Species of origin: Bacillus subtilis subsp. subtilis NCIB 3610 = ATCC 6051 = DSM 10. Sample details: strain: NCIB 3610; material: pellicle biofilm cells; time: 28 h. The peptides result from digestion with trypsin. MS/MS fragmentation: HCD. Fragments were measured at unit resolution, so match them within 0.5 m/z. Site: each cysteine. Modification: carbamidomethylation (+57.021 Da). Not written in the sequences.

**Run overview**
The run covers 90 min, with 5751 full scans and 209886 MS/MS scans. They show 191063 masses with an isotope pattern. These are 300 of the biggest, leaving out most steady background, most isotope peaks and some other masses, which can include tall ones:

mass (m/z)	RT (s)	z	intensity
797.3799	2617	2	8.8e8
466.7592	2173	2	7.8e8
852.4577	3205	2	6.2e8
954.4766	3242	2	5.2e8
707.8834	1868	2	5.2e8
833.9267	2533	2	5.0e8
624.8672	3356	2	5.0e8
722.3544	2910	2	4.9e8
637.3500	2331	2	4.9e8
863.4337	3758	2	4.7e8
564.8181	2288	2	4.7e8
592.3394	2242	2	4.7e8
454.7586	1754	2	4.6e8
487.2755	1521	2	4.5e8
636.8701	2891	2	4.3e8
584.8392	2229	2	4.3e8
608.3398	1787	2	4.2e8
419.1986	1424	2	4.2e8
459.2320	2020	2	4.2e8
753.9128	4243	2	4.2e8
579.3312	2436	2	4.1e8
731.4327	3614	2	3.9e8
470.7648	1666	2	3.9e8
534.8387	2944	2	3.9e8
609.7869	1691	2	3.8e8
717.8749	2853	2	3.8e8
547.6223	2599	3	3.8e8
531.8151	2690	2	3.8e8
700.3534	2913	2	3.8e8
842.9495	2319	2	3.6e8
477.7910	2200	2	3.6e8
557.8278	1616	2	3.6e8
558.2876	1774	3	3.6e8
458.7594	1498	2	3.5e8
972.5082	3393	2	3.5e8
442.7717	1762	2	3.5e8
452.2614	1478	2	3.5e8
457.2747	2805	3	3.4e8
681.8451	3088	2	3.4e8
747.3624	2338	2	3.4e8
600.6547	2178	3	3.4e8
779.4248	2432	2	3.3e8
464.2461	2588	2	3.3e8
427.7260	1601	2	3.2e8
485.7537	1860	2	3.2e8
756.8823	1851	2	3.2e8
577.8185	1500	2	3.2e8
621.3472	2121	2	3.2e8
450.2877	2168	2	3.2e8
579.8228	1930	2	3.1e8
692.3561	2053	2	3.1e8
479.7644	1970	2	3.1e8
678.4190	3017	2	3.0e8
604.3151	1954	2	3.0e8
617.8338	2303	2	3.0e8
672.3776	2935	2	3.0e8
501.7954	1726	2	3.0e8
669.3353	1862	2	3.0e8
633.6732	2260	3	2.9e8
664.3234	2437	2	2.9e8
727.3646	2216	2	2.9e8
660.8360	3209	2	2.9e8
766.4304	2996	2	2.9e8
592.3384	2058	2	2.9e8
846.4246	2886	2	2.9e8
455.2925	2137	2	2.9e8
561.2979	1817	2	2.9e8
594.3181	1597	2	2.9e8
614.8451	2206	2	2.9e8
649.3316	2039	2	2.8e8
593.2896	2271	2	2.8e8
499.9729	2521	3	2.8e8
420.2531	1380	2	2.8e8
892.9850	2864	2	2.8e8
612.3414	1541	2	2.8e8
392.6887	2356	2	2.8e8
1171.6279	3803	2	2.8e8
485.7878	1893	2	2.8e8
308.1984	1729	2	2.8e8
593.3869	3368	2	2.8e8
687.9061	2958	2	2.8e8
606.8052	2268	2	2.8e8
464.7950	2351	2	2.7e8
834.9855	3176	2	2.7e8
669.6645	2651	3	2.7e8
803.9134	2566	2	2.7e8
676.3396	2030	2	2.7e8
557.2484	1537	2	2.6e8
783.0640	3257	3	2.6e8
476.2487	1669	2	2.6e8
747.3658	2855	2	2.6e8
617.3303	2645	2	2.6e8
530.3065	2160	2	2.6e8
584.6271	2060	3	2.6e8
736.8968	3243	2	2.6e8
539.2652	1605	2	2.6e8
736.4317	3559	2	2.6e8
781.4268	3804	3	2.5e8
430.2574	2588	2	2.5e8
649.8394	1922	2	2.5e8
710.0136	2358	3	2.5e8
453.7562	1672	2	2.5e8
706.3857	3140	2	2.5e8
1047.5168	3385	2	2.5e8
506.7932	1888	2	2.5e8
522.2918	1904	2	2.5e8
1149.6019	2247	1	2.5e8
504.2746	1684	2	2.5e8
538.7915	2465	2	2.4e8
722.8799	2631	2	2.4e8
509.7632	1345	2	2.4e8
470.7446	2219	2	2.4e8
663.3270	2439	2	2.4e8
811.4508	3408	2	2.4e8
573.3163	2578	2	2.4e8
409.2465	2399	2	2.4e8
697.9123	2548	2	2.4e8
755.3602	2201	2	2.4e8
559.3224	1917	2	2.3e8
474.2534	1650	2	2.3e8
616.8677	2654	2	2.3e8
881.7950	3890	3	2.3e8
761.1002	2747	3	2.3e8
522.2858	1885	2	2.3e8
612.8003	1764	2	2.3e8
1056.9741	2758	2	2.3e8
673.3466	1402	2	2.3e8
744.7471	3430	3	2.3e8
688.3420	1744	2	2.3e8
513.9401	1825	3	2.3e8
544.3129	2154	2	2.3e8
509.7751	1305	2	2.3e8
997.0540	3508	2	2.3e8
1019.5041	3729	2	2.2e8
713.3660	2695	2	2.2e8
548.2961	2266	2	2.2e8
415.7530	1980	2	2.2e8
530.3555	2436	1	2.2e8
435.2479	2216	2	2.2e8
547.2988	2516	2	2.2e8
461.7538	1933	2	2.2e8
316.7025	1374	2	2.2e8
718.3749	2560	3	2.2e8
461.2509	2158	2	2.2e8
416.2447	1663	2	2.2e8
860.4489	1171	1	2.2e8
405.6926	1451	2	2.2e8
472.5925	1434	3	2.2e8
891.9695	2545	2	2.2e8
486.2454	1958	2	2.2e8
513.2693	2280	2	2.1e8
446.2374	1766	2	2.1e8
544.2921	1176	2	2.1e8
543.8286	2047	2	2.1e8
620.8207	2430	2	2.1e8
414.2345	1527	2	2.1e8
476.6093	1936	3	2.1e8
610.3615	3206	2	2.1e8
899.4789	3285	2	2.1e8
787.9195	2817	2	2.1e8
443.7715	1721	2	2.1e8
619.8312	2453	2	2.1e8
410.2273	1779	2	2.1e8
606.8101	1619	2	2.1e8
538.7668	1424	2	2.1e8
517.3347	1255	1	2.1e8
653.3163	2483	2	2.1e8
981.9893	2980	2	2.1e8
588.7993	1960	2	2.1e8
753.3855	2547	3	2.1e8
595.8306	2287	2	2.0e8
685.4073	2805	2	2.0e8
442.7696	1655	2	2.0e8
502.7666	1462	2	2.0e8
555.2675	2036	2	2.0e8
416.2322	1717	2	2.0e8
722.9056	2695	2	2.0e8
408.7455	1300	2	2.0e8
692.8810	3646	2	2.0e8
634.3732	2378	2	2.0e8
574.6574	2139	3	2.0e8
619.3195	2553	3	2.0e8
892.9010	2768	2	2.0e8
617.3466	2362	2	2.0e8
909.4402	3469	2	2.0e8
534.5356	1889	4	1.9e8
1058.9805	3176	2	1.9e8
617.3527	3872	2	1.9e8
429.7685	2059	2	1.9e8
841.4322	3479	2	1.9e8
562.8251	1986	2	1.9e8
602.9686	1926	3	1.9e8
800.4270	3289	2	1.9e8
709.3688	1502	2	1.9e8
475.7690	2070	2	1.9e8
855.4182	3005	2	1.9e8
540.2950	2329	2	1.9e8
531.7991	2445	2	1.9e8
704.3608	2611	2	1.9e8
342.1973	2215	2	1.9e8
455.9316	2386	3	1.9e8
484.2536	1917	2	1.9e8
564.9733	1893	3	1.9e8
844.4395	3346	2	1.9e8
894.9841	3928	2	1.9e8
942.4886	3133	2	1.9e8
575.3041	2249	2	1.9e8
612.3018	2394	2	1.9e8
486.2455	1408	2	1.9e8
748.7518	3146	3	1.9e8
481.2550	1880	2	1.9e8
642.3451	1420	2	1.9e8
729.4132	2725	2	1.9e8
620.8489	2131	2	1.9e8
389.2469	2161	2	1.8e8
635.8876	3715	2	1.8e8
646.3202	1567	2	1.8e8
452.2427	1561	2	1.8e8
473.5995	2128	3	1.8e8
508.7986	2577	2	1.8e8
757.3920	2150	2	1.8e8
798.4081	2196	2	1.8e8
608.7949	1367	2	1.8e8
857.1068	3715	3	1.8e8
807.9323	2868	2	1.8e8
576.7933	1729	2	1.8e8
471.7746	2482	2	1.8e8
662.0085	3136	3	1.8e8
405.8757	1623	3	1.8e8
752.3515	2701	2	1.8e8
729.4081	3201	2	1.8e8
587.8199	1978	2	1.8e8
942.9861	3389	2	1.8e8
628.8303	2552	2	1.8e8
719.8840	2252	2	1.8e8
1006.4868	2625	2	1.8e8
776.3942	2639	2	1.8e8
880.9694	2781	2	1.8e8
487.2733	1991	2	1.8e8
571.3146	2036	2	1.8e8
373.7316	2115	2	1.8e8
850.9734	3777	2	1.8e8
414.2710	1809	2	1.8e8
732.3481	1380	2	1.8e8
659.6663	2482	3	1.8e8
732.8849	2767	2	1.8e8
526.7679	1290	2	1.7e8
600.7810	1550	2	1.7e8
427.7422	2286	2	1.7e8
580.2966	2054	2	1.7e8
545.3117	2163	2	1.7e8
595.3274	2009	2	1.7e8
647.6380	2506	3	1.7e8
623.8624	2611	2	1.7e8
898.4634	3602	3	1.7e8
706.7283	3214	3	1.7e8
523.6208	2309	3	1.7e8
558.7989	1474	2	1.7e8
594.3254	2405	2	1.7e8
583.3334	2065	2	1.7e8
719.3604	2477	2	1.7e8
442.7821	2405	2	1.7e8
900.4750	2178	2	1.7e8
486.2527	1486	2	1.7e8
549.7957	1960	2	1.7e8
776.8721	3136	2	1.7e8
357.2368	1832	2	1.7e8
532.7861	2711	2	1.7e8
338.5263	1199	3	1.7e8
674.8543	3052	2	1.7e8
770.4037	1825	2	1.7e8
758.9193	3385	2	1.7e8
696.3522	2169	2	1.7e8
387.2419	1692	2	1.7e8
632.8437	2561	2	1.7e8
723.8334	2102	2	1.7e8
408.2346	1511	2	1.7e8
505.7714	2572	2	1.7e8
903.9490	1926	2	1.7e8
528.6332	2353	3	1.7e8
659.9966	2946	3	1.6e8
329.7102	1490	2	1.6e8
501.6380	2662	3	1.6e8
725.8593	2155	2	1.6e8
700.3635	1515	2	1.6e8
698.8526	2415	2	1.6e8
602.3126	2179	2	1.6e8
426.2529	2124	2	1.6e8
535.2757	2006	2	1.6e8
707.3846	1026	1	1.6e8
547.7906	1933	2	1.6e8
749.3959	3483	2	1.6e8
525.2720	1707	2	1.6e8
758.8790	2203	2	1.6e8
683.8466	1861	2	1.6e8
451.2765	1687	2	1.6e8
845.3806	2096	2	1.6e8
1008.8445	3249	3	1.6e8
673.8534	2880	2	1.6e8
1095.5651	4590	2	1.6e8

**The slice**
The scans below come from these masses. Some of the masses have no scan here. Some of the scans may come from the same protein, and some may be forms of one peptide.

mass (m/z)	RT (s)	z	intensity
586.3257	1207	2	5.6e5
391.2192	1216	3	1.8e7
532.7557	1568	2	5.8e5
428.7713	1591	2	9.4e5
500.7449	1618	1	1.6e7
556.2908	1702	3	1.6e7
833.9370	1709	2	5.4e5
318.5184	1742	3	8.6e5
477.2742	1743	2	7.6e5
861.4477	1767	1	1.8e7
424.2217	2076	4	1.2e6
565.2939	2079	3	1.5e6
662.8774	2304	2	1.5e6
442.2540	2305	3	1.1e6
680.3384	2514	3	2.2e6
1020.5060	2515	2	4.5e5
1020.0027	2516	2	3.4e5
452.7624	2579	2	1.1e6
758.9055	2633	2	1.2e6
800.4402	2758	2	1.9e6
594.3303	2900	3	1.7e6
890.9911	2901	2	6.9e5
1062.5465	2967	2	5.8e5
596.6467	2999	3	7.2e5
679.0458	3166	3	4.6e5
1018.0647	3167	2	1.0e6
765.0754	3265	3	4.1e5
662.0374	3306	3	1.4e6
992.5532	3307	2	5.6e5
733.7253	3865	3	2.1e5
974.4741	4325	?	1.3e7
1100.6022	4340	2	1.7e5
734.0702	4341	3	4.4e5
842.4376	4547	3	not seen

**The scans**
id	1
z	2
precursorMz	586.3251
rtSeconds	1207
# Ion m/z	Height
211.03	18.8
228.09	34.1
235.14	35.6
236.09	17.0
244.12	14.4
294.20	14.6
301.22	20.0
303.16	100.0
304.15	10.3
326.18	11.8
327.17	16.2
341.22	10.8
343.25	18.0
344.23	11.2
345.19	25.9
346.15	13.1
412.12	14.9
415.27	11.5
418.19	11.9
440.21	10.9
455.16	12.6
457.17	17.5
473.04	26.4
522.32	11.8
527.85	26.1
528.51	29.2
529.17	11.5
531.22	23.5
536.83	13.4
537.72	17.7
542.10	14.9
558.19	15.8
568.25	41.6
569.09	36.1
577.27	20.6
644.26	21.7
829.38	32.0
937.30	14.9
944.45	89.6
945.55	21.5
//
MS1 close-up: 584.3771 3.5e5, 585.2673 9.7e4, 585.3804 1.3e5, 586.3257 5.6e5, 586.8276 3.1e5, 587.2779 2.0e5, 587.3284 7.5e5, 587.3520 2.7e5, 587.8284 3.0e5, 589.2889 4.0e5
Fragment assignments: 303.16: y(2) +KR, 418.19: y(3) +D, 531.22: y(4) +I, 644.26: y(5) +I, 829.38: y(7) +GQ, 415.27: y(7)++, 944.45: y(8) +D, 536.83: y(9)++ +Q, 228.09: b(2) +VQ, 211.03: b(2)-NH3, 577.27: precursor-H2O++, 945.55: y(8) M+1
Proposed sequence: VQDGQIIDKR (99%)

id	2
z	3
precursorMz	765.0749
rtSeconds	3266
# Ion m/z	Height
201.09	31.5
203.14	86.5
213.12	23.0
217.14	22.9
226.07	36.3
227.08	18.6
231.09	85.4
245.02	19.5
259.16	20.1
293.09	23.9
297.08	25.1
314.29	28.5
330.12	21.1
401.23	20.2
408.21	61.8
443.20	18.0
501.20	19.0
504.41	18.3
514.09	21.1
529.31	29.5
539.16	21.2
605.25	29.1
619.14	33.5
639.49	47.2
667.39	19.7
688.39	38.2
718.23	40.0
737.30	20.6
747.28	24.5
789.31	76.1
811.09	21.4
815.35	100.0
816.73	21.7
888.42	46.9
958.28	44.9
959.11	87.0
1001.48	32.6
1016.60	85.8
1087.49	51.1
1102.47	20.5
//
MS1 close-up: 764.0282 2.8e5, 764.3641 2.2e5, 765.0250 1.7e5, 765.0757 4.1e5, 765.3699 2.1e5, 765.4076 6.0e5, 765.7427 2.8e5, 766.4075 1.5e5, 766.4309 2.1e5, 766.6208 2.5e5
Fragment assignments: 504.41: y(4), 605.25: y(5) +T, 718.23: y(6) +I, 815.35: y(7) +P, 408.21: y(7)++, 1001.48: y(9) +AD, 501.20: y(9)++, 1102.47: y(10) +T, 958.28: y(18)++, 639.49: y(18)+++, 688.39: y(19)+++ +F, 231.09: b(2) +MV, 213.12: b(2)-H2O, 203.14: a(2)
Proposed sequence: MVFPQASGILFTADPITSNRK (90%)

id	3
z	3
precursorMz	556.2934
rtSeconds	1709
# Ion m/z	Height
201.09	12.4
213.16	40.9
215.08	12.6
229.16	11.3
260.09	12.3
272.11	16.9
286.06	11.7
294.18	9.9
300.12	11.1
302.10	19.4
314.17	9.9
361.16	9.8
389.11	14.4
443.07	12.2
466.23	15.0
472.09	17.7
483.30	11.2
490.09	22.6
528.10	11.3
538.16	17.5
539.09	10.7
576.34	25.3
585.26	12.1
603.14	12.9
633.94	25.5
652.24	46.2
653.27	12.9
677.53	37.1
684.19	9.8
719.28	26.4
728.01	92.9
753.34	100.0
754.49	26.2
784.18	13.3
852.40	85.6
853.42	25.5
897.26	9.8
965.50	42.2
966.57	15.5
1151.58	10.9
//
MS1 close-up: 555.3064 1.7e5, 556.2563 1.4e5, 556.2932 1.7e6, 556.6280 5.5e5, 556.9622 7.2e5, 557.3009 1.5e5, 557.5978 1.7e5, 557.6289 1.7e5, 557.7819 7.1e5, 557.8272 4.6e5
Fragment assignments: 466.23: y(3) +YKR, 652.24: y(5) +GE, 753.34: y(6) +T, 852.40: y(7) +V, 965.50: y(8) +I, 483.30: y(8)++, 1151.58: y(10) +GE, 576.34: y(10)++, 633.94: y(11)++ +D, 677.53: y(12)++ +S, 728.01: y(13)++ +T, 784.18: y(14)++ +I, 213.16: b(2) +VI, 314.17: b(3) +T, 201.09: b(4)++ +S, 286.06: y(2)-NH3 or a(3), 653.27: y(5) M+1, 754.49: y(6) M+1, 853.42: y(7) M+1, 966.57: y(8) M+1
Proposed sequence: VITSDGEIVTGEYKR (99%)

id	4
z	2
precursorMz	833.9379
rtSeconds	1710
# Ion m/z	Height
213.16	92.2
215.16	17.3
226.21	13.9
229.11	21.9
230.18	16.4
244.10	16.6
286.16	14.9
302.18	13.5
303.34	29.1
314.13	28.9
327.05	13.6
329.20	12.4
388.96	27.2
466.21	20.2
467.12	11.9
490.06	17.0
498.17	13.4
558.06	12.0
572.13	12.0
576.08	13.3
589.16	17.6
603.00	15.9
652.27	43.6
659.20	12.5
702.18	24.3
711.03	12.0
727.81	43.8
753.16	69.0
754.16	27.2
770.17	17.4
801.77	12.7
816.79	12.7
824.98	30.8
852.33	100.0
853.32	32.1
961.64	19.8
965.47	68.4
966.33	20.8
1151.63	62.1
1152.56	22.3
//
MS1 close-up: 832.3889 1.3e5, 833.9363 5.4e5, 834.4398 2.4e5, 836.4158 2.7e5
The same neutral mass as scan 3, at another charge and at about the same time. Shared peaks include scan 3's b(3), y(3), y(5), y(6), y(7), y(8), y(10) and y(13)++.
Fragment assignments: 303.34: y(2) +KR, 466.21: y(3) +Y, 652.27: y(5) +GE, 753.16: y(6) +T, 852.33: y(7) +V, 965.47: y(8) +I, 1151.63: y(10) +GE, 727.81: y(13)++ +TSD, 213.16: b(2) +VI, 314.13: b(3) +T, 702.18: b(7), 498.17: b(5)-H2O, 286.16: a(3) or y(2)-NH3, 824.98: precursor-H2O++, 754.16: y(6) M+1, 853.32: y(7) M+1, 966.33: y(8) M+1, 1152.56: y(10) M+1
Proposed sequence: VITSDGEIVTGEYKR (99%)

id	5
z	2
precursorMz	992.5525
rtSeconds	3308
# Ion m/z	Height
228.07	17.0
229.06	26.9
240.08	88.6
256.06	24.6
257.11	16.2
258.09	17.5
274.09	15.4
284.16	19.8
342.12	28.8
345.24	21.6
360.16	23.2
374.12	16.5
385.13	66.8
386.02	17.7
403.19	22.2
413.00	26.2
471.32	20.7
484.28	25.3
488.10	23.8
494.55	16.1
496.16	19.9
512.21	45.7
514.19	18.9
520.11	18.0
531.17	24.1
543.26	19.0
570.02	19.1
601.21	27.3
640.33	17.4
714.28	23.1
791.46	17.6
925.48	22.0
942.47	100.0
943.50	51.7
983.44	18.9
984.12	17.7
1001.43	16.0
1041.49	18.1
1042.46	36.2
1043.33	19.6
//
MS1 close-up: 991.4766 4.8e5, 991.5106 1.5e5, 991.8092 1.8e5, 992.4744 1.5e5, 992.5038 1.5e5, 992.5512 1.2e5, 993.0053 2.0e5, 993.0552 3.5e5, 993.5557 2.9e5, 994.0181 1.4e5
Fragment assignments: 374.12: y(3) +NIK, 488.10: y(4) +N, 601.21: y(5) +L, 714.28: y(6) +I, 942.47: y(8) +PM, 1041.49: y(9) +V, 791.46: y(14)++, 274.09: b(2) +WS, 403.19: b(3) +E, 531.17: b(4) +K, 1042.46: b(9), 256.06: b(2)-H2O, 385.13: b(3)-H2O, 514.19: b(4)-NH3, 925.48: b(8)-H2O or y(8)-NH3, 983.44: precursor-H2O++, 386.02: b(3)-H2O M+1, 1043.33: b(9) M+1
Proposed sequence: WSEKPTTLVPMILNNIK (99%)

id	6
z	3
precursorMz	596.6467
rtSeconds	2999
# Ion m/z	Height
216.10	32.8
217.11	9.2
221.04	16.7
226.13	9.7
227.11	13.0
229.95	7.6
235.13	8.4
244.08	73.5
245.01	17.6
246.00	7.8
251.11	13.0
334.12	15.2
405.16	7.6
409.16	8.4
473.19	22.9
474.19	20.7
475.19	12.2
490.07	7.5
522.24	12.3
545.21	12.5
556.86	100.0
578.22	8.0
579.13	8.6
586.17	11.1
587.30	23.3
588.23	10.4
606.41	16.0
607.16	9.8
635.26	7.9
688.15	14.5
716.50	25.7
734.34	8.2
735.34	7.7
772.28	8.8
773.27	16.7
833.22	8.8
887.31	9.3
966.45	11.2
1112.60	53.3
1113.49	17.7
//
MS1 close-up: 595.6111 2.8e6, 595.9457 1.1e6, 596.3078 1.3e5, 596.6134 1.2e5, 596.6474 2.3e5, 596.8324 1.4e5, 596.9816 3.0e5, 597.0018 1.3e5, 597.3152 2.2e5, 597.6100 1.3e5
Fragment assignments: 409.16: y(3) +FSR, 522.24: y(4) +L, 635.26: y(5) +L, 772.28: y(6) +H, 887.31: y(7) +D, 1112.60: y(9) +PQ, 556.86: y(9)++, 606.41: y(10)++ +V, 688.15: y(11)++ +Y, 716.50: y(12)++ +G, 244.08: b(2) +GW, 226.13: b(2)-H2O, 216.10: a(2), 773.27: b(7) or y(13)++, 1113.49: y(9) M+1
Proposed sequence: GWIGYVPQDHLLFSR (99%)

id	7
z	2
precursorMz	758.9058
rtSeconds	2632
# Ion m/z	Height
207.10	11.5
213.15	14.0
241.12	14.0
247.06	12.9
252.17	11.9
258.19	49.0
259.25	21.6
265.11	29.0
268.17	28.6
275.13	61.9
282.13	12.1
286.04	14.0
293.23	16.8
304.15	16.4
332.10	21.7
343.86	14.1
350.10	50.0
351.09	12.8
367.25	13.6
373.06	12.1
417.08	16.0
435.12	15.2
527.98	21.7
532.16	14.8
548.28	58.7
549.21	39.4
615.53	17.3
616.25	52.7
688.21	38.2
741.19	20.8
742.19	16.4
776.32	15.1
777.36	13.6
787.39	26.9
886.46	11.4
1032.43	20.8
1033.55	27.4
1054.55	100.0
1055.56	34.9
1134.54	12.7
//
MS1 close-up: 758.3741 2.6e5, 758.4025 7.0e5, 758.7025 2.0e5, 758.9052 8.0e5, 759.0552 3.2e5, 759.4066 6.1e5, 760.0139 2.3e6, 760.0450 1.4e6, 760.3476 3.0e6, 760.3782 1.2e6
Fragment assignments: 532.16: y(5), 688.21: y(7) +GV, 787.39: y(8) +V, 1054.55: y(11) +PAV, 527.98: y(11)++, 350.10: b(3) +EYG, 275.13: b(2)-H2O, 332.10: b(3)-H2O, 265.11: a(2), 886.46: y(9) or b(9), 351.09: b(3) M+1, 1055.56: y(11) M+1
Proposed sequence: EYGLPAVVGVENAAK (99%)

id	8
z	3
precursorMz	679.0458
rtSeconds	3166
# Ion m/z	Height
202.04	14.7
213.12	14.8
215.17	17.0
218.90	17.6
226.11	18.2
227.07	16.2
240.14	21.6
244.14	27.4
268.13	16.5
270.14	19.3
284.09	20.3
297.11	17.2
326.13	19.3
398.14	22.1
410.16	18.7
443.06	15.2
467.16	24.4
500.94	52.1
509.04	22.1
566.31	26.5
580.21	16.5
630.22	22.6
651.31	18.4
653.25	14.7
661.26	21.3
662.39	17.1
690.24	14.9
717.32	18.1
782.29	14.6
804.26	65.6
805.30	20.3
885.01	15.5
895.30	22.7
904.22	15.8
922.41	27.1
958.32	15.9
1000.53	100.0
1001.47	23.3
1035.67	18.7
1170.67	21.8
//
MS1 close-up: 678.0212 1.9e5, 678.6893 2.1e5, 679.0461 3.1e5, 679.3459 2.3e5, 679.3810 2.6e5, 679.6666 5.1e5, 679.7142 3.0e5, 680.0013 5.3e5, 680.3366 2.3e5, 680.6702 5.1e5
Fragment assignments: 630.22: y(6), 717.32: y(7) +S, 804.26: y(8) +S, 1000.53: y(10) +PV, 500.94: y(10)++, 1170.67: y(12) +GL, 244.14: b(2) +EN, 653.25: b(7), 922.41: b(10) +IVG, 1035.67: b(11) +L, 215.17: y(2)-NH3, 226.11: b(2)-H2O, 805.30: y(8) M+1, 1001.47: y(10) M+1
Proposed sequence: ENLPAGAIVGLPVSSGVIEGR (90%)

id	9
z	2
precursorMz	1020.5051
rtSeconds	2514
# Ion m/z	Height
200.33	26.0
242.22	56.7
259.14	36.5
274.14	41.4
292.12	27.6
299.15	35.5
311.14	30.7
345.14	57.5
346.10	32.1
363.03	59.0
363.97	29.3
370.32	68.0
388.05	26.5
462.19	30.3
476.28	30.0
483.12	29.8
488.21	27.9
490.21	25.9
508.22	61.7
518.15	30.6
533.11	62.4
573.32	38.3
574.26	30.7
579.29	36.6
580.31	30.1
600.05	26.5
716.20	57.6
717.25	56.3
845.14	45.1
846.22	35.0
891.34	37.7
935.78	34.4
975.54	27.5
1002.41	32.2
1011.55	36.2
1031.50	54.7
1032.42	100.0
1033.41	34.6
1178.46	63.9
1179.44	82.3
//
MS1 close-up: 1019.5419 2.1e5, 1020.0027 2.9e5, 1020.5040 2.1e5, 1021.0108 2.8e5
Fragment assignments: 274.14: y(2) +VR, 345.14: y(3) +A, 508.22: y(4) +Y, 579.29: y(5) +A, 716.20: y(6) +H, 845.14: y(7) +E, 1031.50: y(9) +GE, 1178.46: y(10) +F, 242.22: b(3) +AVA, 370.32: b(4) +Q, 533.11: b(5) +Y, 490.21: y(4)-H2O, 975.54: y(17)-H2O++
Proposed sequence: AVAQYLSQFGEEHAYAVR picked at isotope +1 (98%)

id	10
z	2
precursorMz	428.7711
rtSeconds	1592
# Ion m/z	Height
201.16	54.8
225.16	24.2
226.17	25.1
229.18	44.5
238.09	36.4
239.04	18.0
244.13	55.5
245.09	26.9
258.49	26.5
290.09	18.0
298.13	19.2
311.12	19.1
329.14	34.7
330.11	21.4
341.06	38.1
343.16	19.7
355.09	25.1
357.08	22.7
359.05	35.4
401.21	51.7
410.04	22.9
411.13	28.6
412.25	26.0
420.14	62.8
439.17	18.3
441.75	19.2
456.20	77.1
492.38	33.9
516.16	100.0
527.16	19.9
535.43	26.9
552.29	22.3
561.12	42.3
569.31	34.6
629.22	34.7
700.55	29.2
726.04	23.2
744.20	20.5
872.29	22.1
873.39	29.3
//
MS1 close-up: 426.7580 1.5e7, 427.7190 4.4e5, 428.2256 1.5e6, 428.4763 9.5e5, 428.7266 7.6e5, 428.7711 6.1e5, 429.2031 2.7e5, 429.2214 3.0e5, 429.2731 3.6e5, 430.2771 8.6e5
Fragment assignments: 401.21: y(3) +IIR, 516.16: y(4) +D, 629.22: y(5) +I, 700.55: y(6) +A, 341.06: b(3) +RAI, 456.20: b(4) +D, 569.31: b(5) +I, 439.17: b(4)-NH3, 552.29: b(5)-NH3, 420.14: precursor-H2O++
Proposed sequence: RAIDIIR (98%)

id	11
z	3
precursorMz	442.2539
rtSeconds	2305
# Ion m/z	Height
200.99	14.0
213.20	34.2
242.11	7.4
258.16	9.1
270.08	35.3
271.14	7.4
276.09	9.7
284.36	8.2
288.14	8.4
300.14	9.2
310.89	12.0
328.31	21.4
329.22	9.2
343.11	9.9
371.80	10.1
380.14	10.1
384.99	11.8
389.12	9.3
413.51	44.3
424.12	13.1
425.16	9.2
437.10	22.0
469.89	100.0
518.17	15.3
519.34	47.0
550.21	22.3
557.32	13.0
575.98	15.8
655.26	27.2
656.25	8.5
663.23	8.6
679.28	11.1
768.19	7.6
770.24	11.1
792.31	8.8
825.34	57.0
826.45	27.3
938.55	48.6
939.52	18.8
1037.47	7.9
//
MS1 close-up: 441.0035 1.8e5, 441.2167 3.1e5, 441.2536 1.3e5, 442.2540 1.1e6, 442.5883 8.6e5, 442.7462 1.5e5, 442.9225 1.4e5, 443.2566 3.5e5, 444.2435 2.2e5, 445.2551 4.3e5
Fragment assignments: 276.09: y(2) +EK, 389.12: y(3) +I, 518.17: y(4) +E, 655.26: y(5) +H, 328.31: y(5)++, 768.19: y(6) +L, 384.99: y(6)++, 825.34: y(7) +G, 938.55: y(8) +L, 469.89: y(8)++, 1037.47: y(9) +V, 519.34: y(9)++, 575.98: y(10)++ +L, 288.14: b(3) +SSL, 557.32: b(6) +VLG, 258.16: y(2)-H2O, 270.08: b(3)-H2O or b(6)-H2O++, 413.51: y(11)+++ or y(7)++, 656.25: y(5) M+1, 826.45: y(7) M+1, 939.52: y(8) M+1
Proposed sequence: SSLVLGLHEIEK (99%)

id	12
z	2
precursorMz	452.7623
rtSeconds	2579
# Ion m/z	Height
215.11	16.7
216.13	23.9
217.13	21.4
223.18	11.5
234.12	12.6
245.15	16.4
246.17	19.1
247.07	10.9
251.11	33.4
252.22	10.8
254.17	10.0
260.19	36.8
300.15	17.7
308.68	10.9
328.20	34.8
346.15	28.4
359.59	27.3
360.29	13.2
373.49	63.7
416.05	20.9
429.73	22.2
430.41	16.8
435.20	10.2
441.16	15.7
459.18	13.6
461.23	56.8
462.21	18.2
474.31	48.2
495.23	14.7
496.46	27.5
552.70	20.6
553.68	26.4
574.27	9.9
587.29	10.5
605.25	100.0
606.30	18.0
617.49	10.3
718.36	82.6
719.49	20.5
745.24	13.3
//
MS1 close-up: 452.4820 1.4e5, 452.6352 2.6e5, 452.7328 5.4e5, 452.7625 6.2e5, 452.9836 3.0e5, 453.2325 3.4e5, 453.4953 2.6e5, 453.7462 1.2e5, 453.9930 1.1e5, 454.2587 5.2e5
Fragment assignments: 260.19: y(2) +IK, 474.31: y(4) +TI, 605.25: y(5) +M, 718.36: y(6) +L, 300.15: b(3) +DAL, 606.30: y(5) M+1, 719.49: y(6) M+1
Proposed sequence: DALMTIIK (99%)

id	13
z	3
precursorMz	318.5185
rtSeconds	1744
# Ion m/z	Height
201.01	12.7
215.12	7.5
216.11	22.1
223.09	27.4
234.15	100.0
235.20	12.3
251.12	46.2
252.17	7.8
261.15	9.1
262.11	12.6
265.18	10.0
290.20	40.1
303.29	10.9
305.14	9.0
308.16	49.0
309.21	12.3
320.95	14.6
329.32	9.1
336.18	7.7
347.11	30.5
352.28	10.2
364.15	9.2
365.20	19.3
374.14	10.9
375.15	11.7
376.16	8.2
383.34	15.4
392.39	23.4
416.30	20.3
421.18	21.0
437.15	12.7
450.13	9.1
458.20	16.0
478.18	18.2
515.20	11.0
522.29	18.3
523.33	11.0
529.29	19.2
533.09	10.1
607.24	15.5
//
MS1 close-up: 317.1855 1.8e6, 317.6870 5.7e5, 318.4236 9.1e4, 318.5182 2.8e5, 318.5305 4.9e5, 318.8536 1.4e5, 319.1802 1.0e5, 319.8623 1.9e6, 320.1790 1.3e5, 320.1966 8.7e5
Fragment assignments: 234.15: y(2) +SK, 347.11: y(3) +L, 392.39: y(7)++, 308.16: b(3) +GLH, 421.18: b(4) +L, 478.18: b(5) +G, 607.24: b(6) +E, 216.11: y(2)-H2O
Proposed sequence: GLHLGELSK (99%)

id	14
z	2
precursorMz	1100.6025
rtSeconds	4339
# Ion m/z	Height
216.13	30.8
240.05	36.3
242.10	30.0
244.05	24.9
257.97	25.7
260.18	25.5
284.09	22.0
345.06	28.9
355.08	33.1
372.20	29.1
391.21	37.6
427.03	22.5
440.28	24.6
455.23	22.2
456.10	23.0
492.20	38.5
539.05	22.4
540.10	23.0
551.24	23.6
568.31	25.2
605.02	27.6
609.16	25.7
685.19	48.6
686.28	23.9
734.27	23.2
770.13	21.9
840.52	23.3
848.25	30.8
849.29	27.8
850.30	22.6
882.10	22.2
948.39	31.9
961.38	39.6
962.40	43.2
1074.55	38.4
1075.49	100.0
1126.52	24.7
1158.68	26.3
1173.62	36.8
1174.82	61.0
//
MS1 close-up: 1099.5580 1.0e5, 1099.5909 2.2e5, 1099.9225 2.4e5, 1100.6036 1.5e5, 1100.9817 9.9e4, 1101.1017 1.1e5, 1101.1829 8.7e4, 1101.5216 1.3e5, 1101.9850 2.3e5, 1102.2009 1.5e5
Fragment assignments: 260.18: y(2) +LK, 391.21: y(3) +M, 492.20: y(4) +T, 848.25: y(7) +DQL, 961.38: y(8) +L, 1074.55: y(9) +L, 1173.62: y(10) +V, 685.19: b(6), 1126.52: b(10), 242.10: y(2)-H2O, 539.05: b(5)-NH3, 686.28: b(6) M+1
Proposed sequence: AIEQNETLQVLLDQLTMLK (99%)

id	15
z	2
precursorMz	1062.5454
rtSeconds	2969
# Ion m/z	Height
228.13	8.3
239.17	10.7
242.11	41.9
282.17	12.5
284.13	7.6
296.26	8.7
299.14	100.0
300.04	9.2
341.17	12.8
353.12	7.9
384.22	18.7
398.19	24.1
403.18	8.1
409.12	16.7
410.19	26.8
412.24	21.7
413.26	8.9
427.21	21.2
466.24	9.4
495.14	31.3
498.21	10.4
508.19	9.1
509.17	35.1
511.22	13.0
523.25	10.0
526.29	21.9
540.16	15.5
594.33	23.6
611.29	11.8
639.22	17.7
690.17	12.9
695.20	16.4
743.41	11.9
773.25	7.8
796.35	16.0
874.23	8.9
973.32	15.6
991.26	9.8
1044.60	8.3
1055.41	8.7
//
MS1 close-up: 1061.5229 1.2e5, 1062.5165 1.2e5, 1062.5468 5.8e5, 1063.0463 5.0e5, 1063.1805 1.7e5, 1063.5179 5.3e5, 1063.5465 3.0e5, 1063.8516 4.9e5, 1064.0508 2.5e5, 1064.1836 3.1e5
Fragment assignments: 495.14: y(4), 594.33: y(5) +V, 695.20: y(6) +T, 796.35: y(7) +T, 1055.41: y(9) +CV, 743.41: y(13)++, 242.11: b(2) +IQ, 299.14: b(3) +G, 412.24: b(4) +I, 540.16: b(5) +Q, 639.22: b(6) +V, 282.17: b(3)-NH3, 523.25: b(5)-NH3, 384.22: a(4), 611.29: a(6)
Proposed sequence: IQGIQVPEGFCVTTVGYQK (99%)

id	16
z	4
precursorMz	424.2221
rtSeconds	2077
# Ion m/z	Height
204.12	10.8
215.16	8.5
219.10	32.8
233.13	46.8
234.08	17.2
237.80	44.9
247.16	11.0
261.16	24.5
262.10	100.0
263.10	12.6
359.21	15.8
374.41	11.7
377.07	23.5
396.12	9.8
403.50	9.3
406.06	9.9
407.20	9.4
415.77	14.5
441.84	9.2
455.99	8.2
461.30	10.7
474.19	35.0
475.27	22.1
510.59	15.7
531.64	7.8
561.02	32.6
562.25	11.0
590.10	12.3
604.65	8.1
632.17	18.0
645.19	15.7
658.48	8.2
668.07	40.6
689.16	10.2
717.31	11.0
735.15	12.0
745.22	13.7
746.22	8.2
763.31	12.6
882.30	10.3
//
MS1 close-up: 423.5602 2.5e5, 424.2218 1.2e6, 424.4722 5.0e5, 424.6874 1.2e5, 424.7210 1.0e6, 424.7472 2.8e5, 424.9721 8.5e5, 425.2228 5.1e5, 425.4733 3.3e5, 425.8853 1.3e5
Fragment assignments: 262.10: y(2) +SR, 377.07: y(3) +D, 474.19: y(4) +P, 237.80: y(4)++, 632.17: y(6) +AS, 745.22: y(7) +L, 882.30: y(8) +H, 441.84: y(8)++, 510.59: y(9)++ +H, 374.41: y(10)+++ +T, 668.07: y(12)++ +DV, 261.16: b(2) +LF, 531.64: b(9)++, 233.13: a(2), 561.02: y(5) or y(10)++, 717.31: y(13)++ or b(13)++, 746.22: y(7) M+1
Proposed sequence: LFVDVTHHLASPDSR (99%)

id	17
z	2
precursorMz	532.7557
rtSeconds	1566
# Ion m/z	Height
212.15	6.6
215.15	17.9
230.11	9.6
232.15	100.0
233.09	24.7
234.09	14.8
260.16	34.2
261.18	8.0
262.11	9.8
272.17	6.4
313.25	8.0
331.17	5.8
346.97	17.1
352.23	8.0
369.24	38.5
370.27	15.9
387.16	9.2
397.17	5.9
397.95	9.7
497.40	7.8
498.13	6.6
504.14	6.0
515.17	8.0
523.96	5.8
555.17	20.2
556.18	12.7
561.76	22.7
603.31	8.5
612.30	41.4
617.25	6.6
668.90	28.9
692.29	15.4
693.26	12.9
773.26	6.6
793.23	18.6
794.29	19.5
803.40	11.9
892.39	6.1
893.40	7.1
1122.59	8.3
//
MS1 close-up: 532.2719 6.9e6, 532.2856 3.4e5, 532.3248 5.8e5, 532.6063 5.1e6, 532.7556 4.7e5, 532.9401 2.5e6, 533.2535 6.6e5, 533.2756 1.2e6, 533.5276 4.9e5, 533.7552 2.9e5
Fragment assignments: 504.14: y(4), 617.25: y(5) +I, 803.40: y(7) +GE, 262.11: b(2) +CT, 523.96: precursor-H2O++
Proposed sequence: CTGEIDITR (90%)

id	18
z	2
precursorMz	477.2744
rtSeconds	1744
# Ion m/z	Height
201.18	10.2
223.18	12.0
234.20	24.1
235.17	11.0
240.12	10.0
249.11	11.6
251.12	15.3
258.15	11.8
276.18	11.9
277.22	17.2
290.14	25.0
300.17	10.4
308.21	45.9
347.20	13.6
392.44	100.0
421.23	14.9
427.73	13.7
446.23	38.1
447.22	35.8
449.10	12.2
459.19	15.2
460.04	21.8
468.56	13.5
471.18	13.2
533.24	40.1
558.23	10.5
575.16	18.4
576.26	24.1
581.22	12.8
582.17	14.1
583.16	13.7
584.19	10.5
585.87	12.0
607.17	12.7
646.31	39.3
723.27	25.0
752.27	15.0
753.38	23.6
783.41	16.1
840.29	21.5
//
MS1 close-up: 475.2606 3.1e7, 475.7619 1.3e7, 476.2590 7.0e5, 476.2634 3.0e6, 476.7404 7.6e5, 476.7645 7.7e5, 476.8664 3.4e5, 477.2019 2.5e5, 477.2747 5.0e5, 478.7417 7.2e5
Same neutral mass as scan 13, in a different charge state and at about the same time. The peaks in common include that scan's b(3), b(4), b(6), y(2), y(3) and y(7)++.
Fragment assignments: 234.20: y(2) +SK, 347.20: y(3) +L, 533.24: y(5) +GE, 646.31: y(6) +L, 783.41: y(7) +H, 392.44: y(7)++, 308.21: b(3) +GLH, 421.23: b(4) +L, 607.17: b(6) +GE, 459.19: y(4)-NH3, 290.14: b(3)-H2O
Proposed sequence: GLHLGELSK (99%)

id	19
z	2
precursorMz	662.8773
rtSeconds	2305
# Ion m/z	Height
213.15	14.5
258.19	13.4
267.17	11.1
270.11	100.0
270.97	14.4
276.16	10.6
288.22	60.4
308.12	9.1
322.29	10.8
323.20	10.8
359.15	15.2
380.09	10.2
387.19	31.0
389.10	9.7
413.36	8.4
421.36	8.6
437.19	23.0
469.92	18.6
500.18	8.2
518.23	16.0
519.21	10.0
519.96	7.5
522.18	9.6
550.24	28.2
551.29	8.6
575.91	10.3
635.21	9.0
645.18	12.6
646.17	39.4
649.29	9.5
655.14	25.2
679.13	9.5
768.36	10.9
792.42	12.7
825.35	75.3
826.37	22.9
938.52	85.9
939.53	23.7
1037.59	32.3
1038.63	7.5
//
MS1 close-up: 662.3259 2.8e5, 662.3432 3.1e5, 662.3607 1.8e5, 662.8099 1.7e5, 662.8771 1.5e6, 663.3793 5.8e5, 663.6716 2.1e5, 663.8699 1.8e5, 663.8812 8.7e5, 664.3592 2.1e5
The same neutral mass as scan 11, at another charge and at about the same time. Shared peaks include that scan's y(3), y(4), y(6), y(7), y(8), y(8)++, y(9) and y(10)++.
Fragment assignments: 276.16: y(2) +EK, 389.10: y(3) +I, 518.23: y(4) +E, 768.36: y(6) +LH, 825.35: y(7) +G, 413.36: y(7)++, 938.52: y(8) +L, 469.92: y(8)++, 1037.59: y(9) +V, 575.91: y(10)++ +L, 288.22: b(3) +SSL, 387.19: b(4) +V, 258.19: y(2)-H2O, 270.11: b(3)-H2O, 359.15: a(4), 500.18: b(5) or y(4)-H2O, 826.37: y(7) M+1, 939.53: y(8) M+1, 1038.63: y(9) M+1
Proposed sequence: SSLVLGLHEIEK (99%)

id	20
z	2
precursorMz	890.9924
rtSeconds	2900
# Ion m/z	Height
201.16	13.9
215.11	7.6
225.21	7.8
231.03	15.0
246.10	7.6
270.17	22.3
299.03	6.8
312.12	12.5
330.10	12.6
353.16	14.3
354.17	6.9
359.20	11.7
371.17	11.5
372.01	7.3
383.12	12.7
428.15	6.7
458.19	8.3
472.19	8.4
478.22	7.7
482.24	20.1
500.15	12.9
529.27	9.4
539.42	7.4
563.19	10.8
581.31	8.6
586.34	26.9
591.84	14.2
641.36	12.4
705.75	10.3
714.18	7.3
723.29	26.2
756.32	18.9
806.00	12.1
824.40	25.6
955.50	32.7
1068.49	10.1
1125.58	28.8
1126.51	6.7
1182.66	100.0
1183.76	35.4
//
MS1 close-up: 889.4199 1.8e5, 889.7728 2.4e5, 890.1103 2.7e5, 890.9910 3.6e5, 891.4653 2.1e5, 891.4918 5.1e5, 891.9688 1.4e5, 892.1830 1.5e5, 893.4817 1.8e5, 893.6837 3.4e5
Fragment assignments: 246.10: y(2) +AR, 359.20: y(3) +I, 458.19: y(4) +V, 529.27: y(5) +A, 586.34: y(6) +G, 723.29: y(7) +H, 824.40: y(8) +T, 955.50: y(9) +M, 478.22: y(9)++, 1068.49: y(10) +L, 1125.58: y(11) +G, 563.19: y(11)++, 1182.66: y(12) +G, 591.84: y(12)++, 641.36: y(13)++ +V, 756.32: y(15)++ +TE, 806.00: y(16)++ +V, 270.17: b(3) +GLV, 371.17: b(4) +T, 500.15: b(5) +E, 353.16: b(4)-H2O, 482.24: b(5)-H2O, 581.31: b(6)-H2O, 472.19: a(5), 1126.51: y(11) M+1, 1183.76: y(12) M+1
Proposed sequence: GLVTEVGGLMTHGAVIAR (99%)

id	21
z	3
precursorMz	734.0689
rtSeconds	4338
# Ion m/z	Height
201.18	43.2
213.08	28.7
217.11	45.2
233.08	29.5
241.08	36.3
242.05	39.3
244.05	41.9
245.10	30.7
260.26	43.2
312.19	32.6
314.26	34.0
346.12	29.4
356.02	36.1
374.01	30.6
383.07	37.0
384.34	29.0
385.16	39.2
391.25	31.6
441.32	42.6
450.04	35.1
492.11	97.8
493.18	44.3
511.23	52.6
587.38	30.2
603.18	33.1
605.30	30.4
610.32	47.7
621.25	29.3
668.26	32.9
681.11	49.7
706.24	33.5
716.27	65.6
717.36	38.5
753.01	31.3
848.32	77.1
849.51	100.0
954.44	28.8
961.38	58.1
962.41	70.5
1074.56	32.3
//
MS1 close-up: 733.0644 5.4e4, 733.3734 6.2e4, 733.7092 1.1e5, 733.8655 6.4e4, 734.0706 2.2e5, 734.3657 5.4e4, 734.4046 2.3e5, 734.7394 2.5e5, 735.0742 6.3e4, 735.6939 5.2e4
The same neutral mass as scan 14, in a different charge state and at about the same time. Recurring here: that scan's y(2), y(3), y(4), y(7), y(8) and y(9).
Fragment assignments: 260.26: y(2) +LK, 391.25: y(3) +M, 492.11: y(4) +T, 605.30: y(5) +L, 848.32: y(7) +DQ, 961.38: y(8) +L, 1074.56: y(9) +L, 587.38: y(10)++ +V, 242.05: y(2)-H2O
Proposed sequence: AIEQNETLQVLLDQLTMLK (99%)

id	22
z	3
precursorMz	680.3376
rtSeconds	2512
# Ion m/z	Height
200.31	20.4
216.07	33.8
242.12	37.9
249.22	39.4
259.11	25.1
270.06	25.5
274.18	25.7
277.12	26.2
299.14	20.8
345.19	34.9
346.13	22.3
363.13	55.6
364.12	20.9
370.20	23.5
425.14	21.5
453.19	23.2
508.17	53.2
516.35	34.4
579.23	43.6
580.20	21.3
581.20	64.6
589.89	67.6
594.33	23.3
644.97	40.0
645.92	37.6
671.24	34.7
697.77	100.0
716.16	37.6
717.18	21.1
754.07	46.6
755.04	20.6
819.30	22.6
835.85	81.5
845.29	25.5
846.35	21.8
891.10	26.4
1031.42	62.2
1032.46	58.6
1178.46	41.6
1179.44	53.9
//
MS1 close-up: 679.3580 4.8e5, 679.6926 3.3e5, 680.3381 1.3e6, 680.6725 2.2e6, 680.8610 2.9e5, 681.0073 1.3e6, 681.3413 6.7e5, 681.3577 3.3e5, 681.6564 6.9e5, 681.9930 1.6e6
Fragment assignments: 274.18: y(2) +VR, 345.19: y(3) +A, 508.17: y(4) +Y, 579.23: y(5) +A, 716.16: y(6) +H, 845.29: y(7) +E, 1031.42: y(9) +GE, 516.35: y(9)++, 1178.46: y(10) +F, 589.89: y(10)++, 697.77: y(12)++ +SQ, 754.07: y(13)++ +L, 835.85: y(14)++ +Y, 242.12: b(3) +AVA, 370.20: b(4) +Q, 580.20: y(5) M+1, 717.18: y(6) M+1
Proposed sequence: AVAQYLSQFGEEHAYAVR (99%)

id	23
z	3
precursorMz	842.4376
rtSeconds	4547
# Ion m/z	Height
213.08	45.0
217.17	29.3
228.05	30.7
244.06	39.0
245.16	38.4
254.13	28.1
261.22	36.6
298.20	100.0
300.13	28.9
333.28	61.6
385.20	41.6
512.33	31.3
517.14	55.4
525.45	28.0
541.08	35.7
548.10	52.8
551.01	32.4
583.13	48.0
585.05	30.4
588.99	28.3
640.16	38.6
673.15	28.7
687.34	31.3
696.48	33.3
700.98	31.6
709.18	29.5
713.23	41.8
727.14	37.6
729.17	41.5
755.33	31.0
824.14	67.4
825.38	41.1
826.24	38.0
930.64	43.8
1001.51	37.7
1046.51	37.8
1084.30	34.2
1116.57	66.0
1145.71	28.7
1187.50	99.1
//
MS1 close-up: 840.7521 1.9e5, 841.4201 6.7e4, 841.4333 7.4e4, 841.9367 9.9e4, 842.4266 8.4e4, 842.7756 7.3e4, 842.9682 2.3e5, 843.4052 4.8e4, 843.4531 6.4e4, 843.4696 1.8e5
Fragment assignments: 640.16: y(5), 727.14: y(6) +S, 213.08: b(2) +VL, 300.13: b(3) +S, 1116.57: b(23)++, 709.18: y(6)-H2O
Proposed sequence: VLSIDAGFGLGEALVSGLVSADCFK (90%)

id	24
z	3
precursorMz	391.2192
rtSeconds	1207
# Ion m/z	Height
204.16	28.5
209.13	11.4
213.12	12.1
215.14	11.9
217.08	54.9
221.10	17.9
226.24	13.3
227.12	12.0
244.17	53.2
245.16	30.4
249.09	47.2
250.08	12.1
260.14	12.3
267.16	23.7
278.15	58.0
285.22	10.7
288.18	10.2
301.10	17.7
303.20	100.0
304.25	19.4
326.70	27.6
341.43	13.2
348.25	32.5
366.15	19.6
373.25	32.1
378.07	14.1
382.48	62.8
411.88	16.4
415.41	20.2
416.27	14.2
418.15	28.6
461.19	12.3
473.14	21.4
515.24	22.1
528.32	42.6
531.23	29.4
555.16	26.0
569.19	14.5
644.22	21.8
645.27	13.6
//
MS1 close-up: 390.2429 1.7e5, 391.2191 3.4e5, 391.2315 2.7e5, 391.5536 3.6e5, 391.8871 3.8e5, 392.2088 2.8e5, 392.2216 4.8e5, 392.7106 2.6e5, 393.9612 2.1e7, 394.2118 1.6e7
Same neutral mass as scan 1, in a different charge state and at about the same time. The peaks in common include that scan's y(2), y(3), y(4), y(5) and y(7)++.
Fragment assignments: 303.20: y(2) +KR, 418.15: y(3) +D, 531.23: y(4) +I, 644.22: y(5) +I, 415.41: y(7)++ +GQ, 528.32: b(5)
Proposed sequence: VQDGQIIDKR (98%)

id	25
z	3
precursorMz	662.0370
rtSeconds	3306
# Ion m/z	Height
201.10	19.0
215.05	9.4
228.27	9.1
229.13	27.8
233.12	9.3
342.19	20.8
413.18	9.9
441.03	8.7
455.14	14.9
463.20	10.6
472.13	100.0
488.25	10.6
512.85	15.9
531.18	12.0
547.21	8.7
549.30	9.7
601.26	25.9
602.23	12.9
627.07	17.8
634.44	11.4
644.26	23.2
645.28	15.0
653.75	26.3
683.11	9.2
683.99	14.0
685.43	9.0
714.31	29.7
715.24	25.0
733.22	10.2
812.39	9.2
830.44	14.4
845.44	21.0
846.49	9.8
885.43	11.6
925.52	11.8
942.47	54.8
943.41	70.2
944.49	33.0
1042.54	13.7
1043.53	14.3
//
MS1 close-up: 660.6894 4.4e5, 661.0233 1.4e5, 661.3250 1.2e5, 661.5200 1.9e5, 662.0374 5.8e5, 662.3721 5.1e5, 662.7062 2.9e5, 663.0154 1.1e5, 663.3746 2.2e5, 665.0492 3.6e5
Same neutral mass as scan 5, at another charge and at about the same time. Shared peaks include that scan's b(4), b(9), y(4), y(5), y(6) and y(8).
Fragment assignments: 488.25: y(4), 601.26: y(5) +L, 714.31: y(6) +I, 845.44: y(7) +M, 942.47: y(8) +P, 531.18: b(4), 830.44: b(7) +PTT, 943.41: b(8) +L, 1042.54: b(9) +V, 812.39: b(7)-H2O, 472.13: b(8)++ or y(8)++, 512.85: b(9)-H2O++ or y(9)-NH3++, 602.23: y(5) M+1, 846.49: y(7) M+1, 944.49: b(8) M+1
Proposed sequence: WSEKPTTLVPMILNNIK (99%)

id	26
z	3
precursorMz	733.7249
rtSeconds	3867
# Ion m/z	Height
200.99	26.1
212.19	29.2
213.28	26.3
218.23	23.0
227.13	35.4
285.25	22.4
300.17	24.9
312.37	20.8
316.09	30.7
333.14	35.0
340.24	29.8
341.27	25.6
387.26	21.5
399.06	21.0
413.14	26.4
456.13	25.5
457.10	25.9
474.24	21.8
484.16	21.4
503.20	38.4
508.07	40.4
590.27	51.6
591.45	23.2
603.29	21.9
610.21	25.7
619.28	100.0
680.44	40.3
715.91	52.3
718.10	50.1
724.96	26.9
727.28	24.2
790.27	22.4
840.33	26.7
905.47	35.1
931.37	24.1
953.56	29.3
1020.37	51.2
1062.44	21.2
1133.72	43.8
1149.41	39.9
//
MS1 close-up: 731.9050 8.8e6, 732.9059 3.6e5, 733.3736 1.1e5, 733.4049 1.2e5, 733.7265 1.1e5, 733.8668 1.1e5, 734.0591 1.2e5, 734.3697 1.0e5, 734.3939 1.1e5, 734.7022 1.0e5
Fragment assignments: 218.23: y(2) +AK, 333.14: y(3) +D, 503.20: y(5) +AV, 590.27: y(6) +S, 790.27: y(8) +SL, 905.47: y(9) +D, 1020.37: y(10) +D, 1133.72: y(11) +L, 680.44: y(13)++ +LI, 316.09: b(3) +ALM, 387.26: b(4) +A, 727.28: b(7) +NPE, 840.33: b(8) +I, 953.56: b(9) +L, 200.99: y(2)-NH3, 484.16: b(5)-NH3, 591.45: y(6) M+1
Proposed sequence: ALMANPEILILDDSLSAVDAK (99%)

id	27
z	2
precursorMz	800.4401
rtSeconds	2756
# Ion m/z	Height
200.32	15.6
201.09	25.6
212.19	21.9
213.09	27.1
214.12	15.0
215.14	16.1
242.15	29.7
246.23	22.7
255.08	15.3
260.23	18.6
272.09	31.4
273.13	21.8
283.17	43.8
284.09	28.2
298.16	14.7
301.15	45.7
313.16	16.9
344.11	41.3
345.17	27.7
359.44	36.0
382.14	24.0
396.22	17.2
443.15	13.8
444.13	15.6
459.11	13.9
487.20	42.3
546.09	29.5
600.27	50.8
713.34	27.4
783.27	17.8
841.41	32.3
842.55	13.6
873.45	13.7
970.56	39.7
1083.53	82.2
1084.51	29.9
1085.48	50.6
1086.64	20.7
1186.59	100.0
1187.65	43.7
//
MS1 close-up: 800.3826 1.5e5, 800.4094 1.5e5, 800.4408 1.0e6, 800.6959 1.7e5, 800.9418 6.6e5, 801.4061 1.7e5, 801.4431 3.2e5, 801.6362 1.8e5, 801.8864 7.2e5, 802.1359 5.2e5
Fragment assignments: 246.23: y(2) +AR, 359.44: y(3) +L, 487.20: y(4) +Q, 600.27: y(5) +L, 713.34: y(6) +I, 841.41: y(7) +Q, 970.56: y(8) +E, 1085.48: y(9) +D, 1186.59: y(10) +T, 301.15: b(3) +AQT, 283.17: b(3)-H2O, 396.22: b(4)-H2O, 842.55: y(7) M+1, 1086.64: y(9) M+1, 1187.65: y(10) M+1
Proposed sequence: AQTLTDEQILQLAR (99%)

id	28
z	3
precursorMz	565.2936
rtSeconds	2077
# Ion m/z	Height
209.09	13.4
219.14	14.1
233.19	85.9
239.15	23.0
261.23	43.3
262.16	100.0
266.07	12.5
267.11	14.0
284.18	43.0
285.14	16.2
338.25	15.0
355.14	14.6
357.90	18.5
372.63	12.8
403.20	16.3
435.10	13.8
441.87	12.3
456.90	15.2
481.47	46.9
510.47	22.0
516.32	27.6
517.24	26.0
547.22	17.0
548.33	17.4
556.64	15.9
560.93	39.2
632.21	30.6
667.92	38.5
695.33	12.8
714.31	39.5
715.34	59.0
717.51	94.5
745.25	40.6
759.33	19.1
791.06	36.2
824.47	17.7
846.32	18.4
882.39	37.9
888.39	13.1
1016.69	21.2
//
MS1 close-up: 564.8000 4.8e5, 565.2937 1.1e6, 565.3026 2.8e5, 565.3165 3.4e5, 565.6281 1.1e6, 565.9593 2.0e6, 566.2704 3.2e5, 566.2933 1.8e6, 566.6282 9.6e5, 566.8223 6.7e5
Same neutral mass as scan 16, in a different charge state and at about the same time. The peaks in common include that scan's b(2), y(2), y(6), y(7), y(8), y(8)++, y(9)++ and y(12)++.
Fragment assignments: 262.16: y(2) +SR, 632.21: y(6), 745.25: y(7) +L, 882.39: y(8) +H, 441.87: y(8)++, 510.47: y(9)++ +H, 560.93: y(10)++ +T, 667.92: y(12)++ +DV, 717.51: y(13)++ +V, 791.06: y(14)++ +F, 261.23: b(2) +LF, 338.25: b(6)++, 355.14: b(9)+++ +HHL, 233.19: a(2)
Proposed sequence: LFVDVTHHLASPDSR (99%)

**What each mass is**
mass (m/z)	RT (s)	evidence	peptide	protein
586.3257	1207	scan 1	VQDGQIIDKR	rph
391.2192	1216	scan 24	VQDGQIIDKR	rph
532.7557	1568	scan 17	CTGEIDITR	rph
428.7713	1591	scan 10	RAIDIIR	rph
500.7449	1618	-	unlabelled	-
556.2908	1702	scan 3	VITSDGEIVTGEYKR	rph
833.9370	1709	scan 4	VITSDGEIVTGEYKR	rph
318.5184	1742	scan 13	GLHLGELSK	rph
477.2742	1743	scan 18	GLHLGELSK	rph
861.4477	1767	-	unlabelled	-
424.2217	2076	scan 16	LFVDVTHHLASPDSR	rph
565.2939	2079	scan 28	LFVDVTHHLASPDSR	rph
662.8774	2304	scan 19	SSLVLGLHEIEK	rph
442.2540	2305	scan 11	SSLVLGLHEIEK	rph
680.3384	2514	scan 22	AVAQYLSQFGEEHAYAVR	rph
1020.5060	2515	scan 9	AVAQYLSQFGEEHAYAVR picked at isotope +1	rph
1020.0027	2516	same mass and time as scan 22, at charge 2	AVAQYLSQFGEEHAYAVR	rph
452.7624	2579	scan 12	DALMTIIK	rph
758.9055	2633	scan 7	EYGLPAVVGVENAAK	rph
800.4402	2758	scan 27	AQTLTDEQILQLAR	rph
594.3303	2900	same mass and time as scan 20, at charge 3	GLVTEVGGLMTHGAVIAR	rph
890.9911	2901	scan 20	GLVTEVGGLMTHGAVIAR	rph
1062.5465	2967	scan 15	IQGIQVPEGFCVTTVGYQK	rph
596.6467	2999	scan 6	GWIGYVPQDHLLFSR	yheI
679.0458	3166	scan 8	ENLPAGAIVGLPVSSGVIEGR	rph
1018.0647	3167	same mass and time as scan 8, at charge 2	ENLPAGAIVGLPVSSGVIEGR	rph
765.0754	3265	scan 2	MVFPQASGILFTADPITSNRK	rph
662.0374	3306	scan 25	WSEKPTTLVPMILNNIK	rph
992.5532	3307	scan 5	WSEKPTTLVPMILNNIK	rph
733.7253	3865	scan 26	ALMANPEILILDDSLSAVDAK	yheI
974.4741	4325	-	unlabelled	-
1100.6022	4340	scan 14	AIEQNETLQVLLDQLTMLK	rph
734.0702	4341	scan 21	AIEQNETLQVLLDQLTMLK	rph
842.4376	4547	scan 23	VLSIDAGFGLGEALVSGLVSADCFK	rph

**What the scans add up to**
- Scans 1, 2, 3, 4, 5, 7, 8, 9, 10, 11, 12, 13, 14, 15, 16, 17, 18, 19, 20, 21, 22, 23, 24, 25, 27 and 28: 18 peptides of Rifampicin phosphotransferase (rph, O34309). These scans cover residues 2-13, 23-69, 99-116, 184-239, 267-280, 365-379, 395-402, 583-591, 594-610, 654-660, 743-778 and 814-846 of its 866 residues.
- Scans 6 and 26: 2 peptides of Probable multidrug resistance ABC transporter ATP-binding/permease protein YheI (yheI, O07550). These scans cover residues 412-426 and 488-508 of its 585 residues.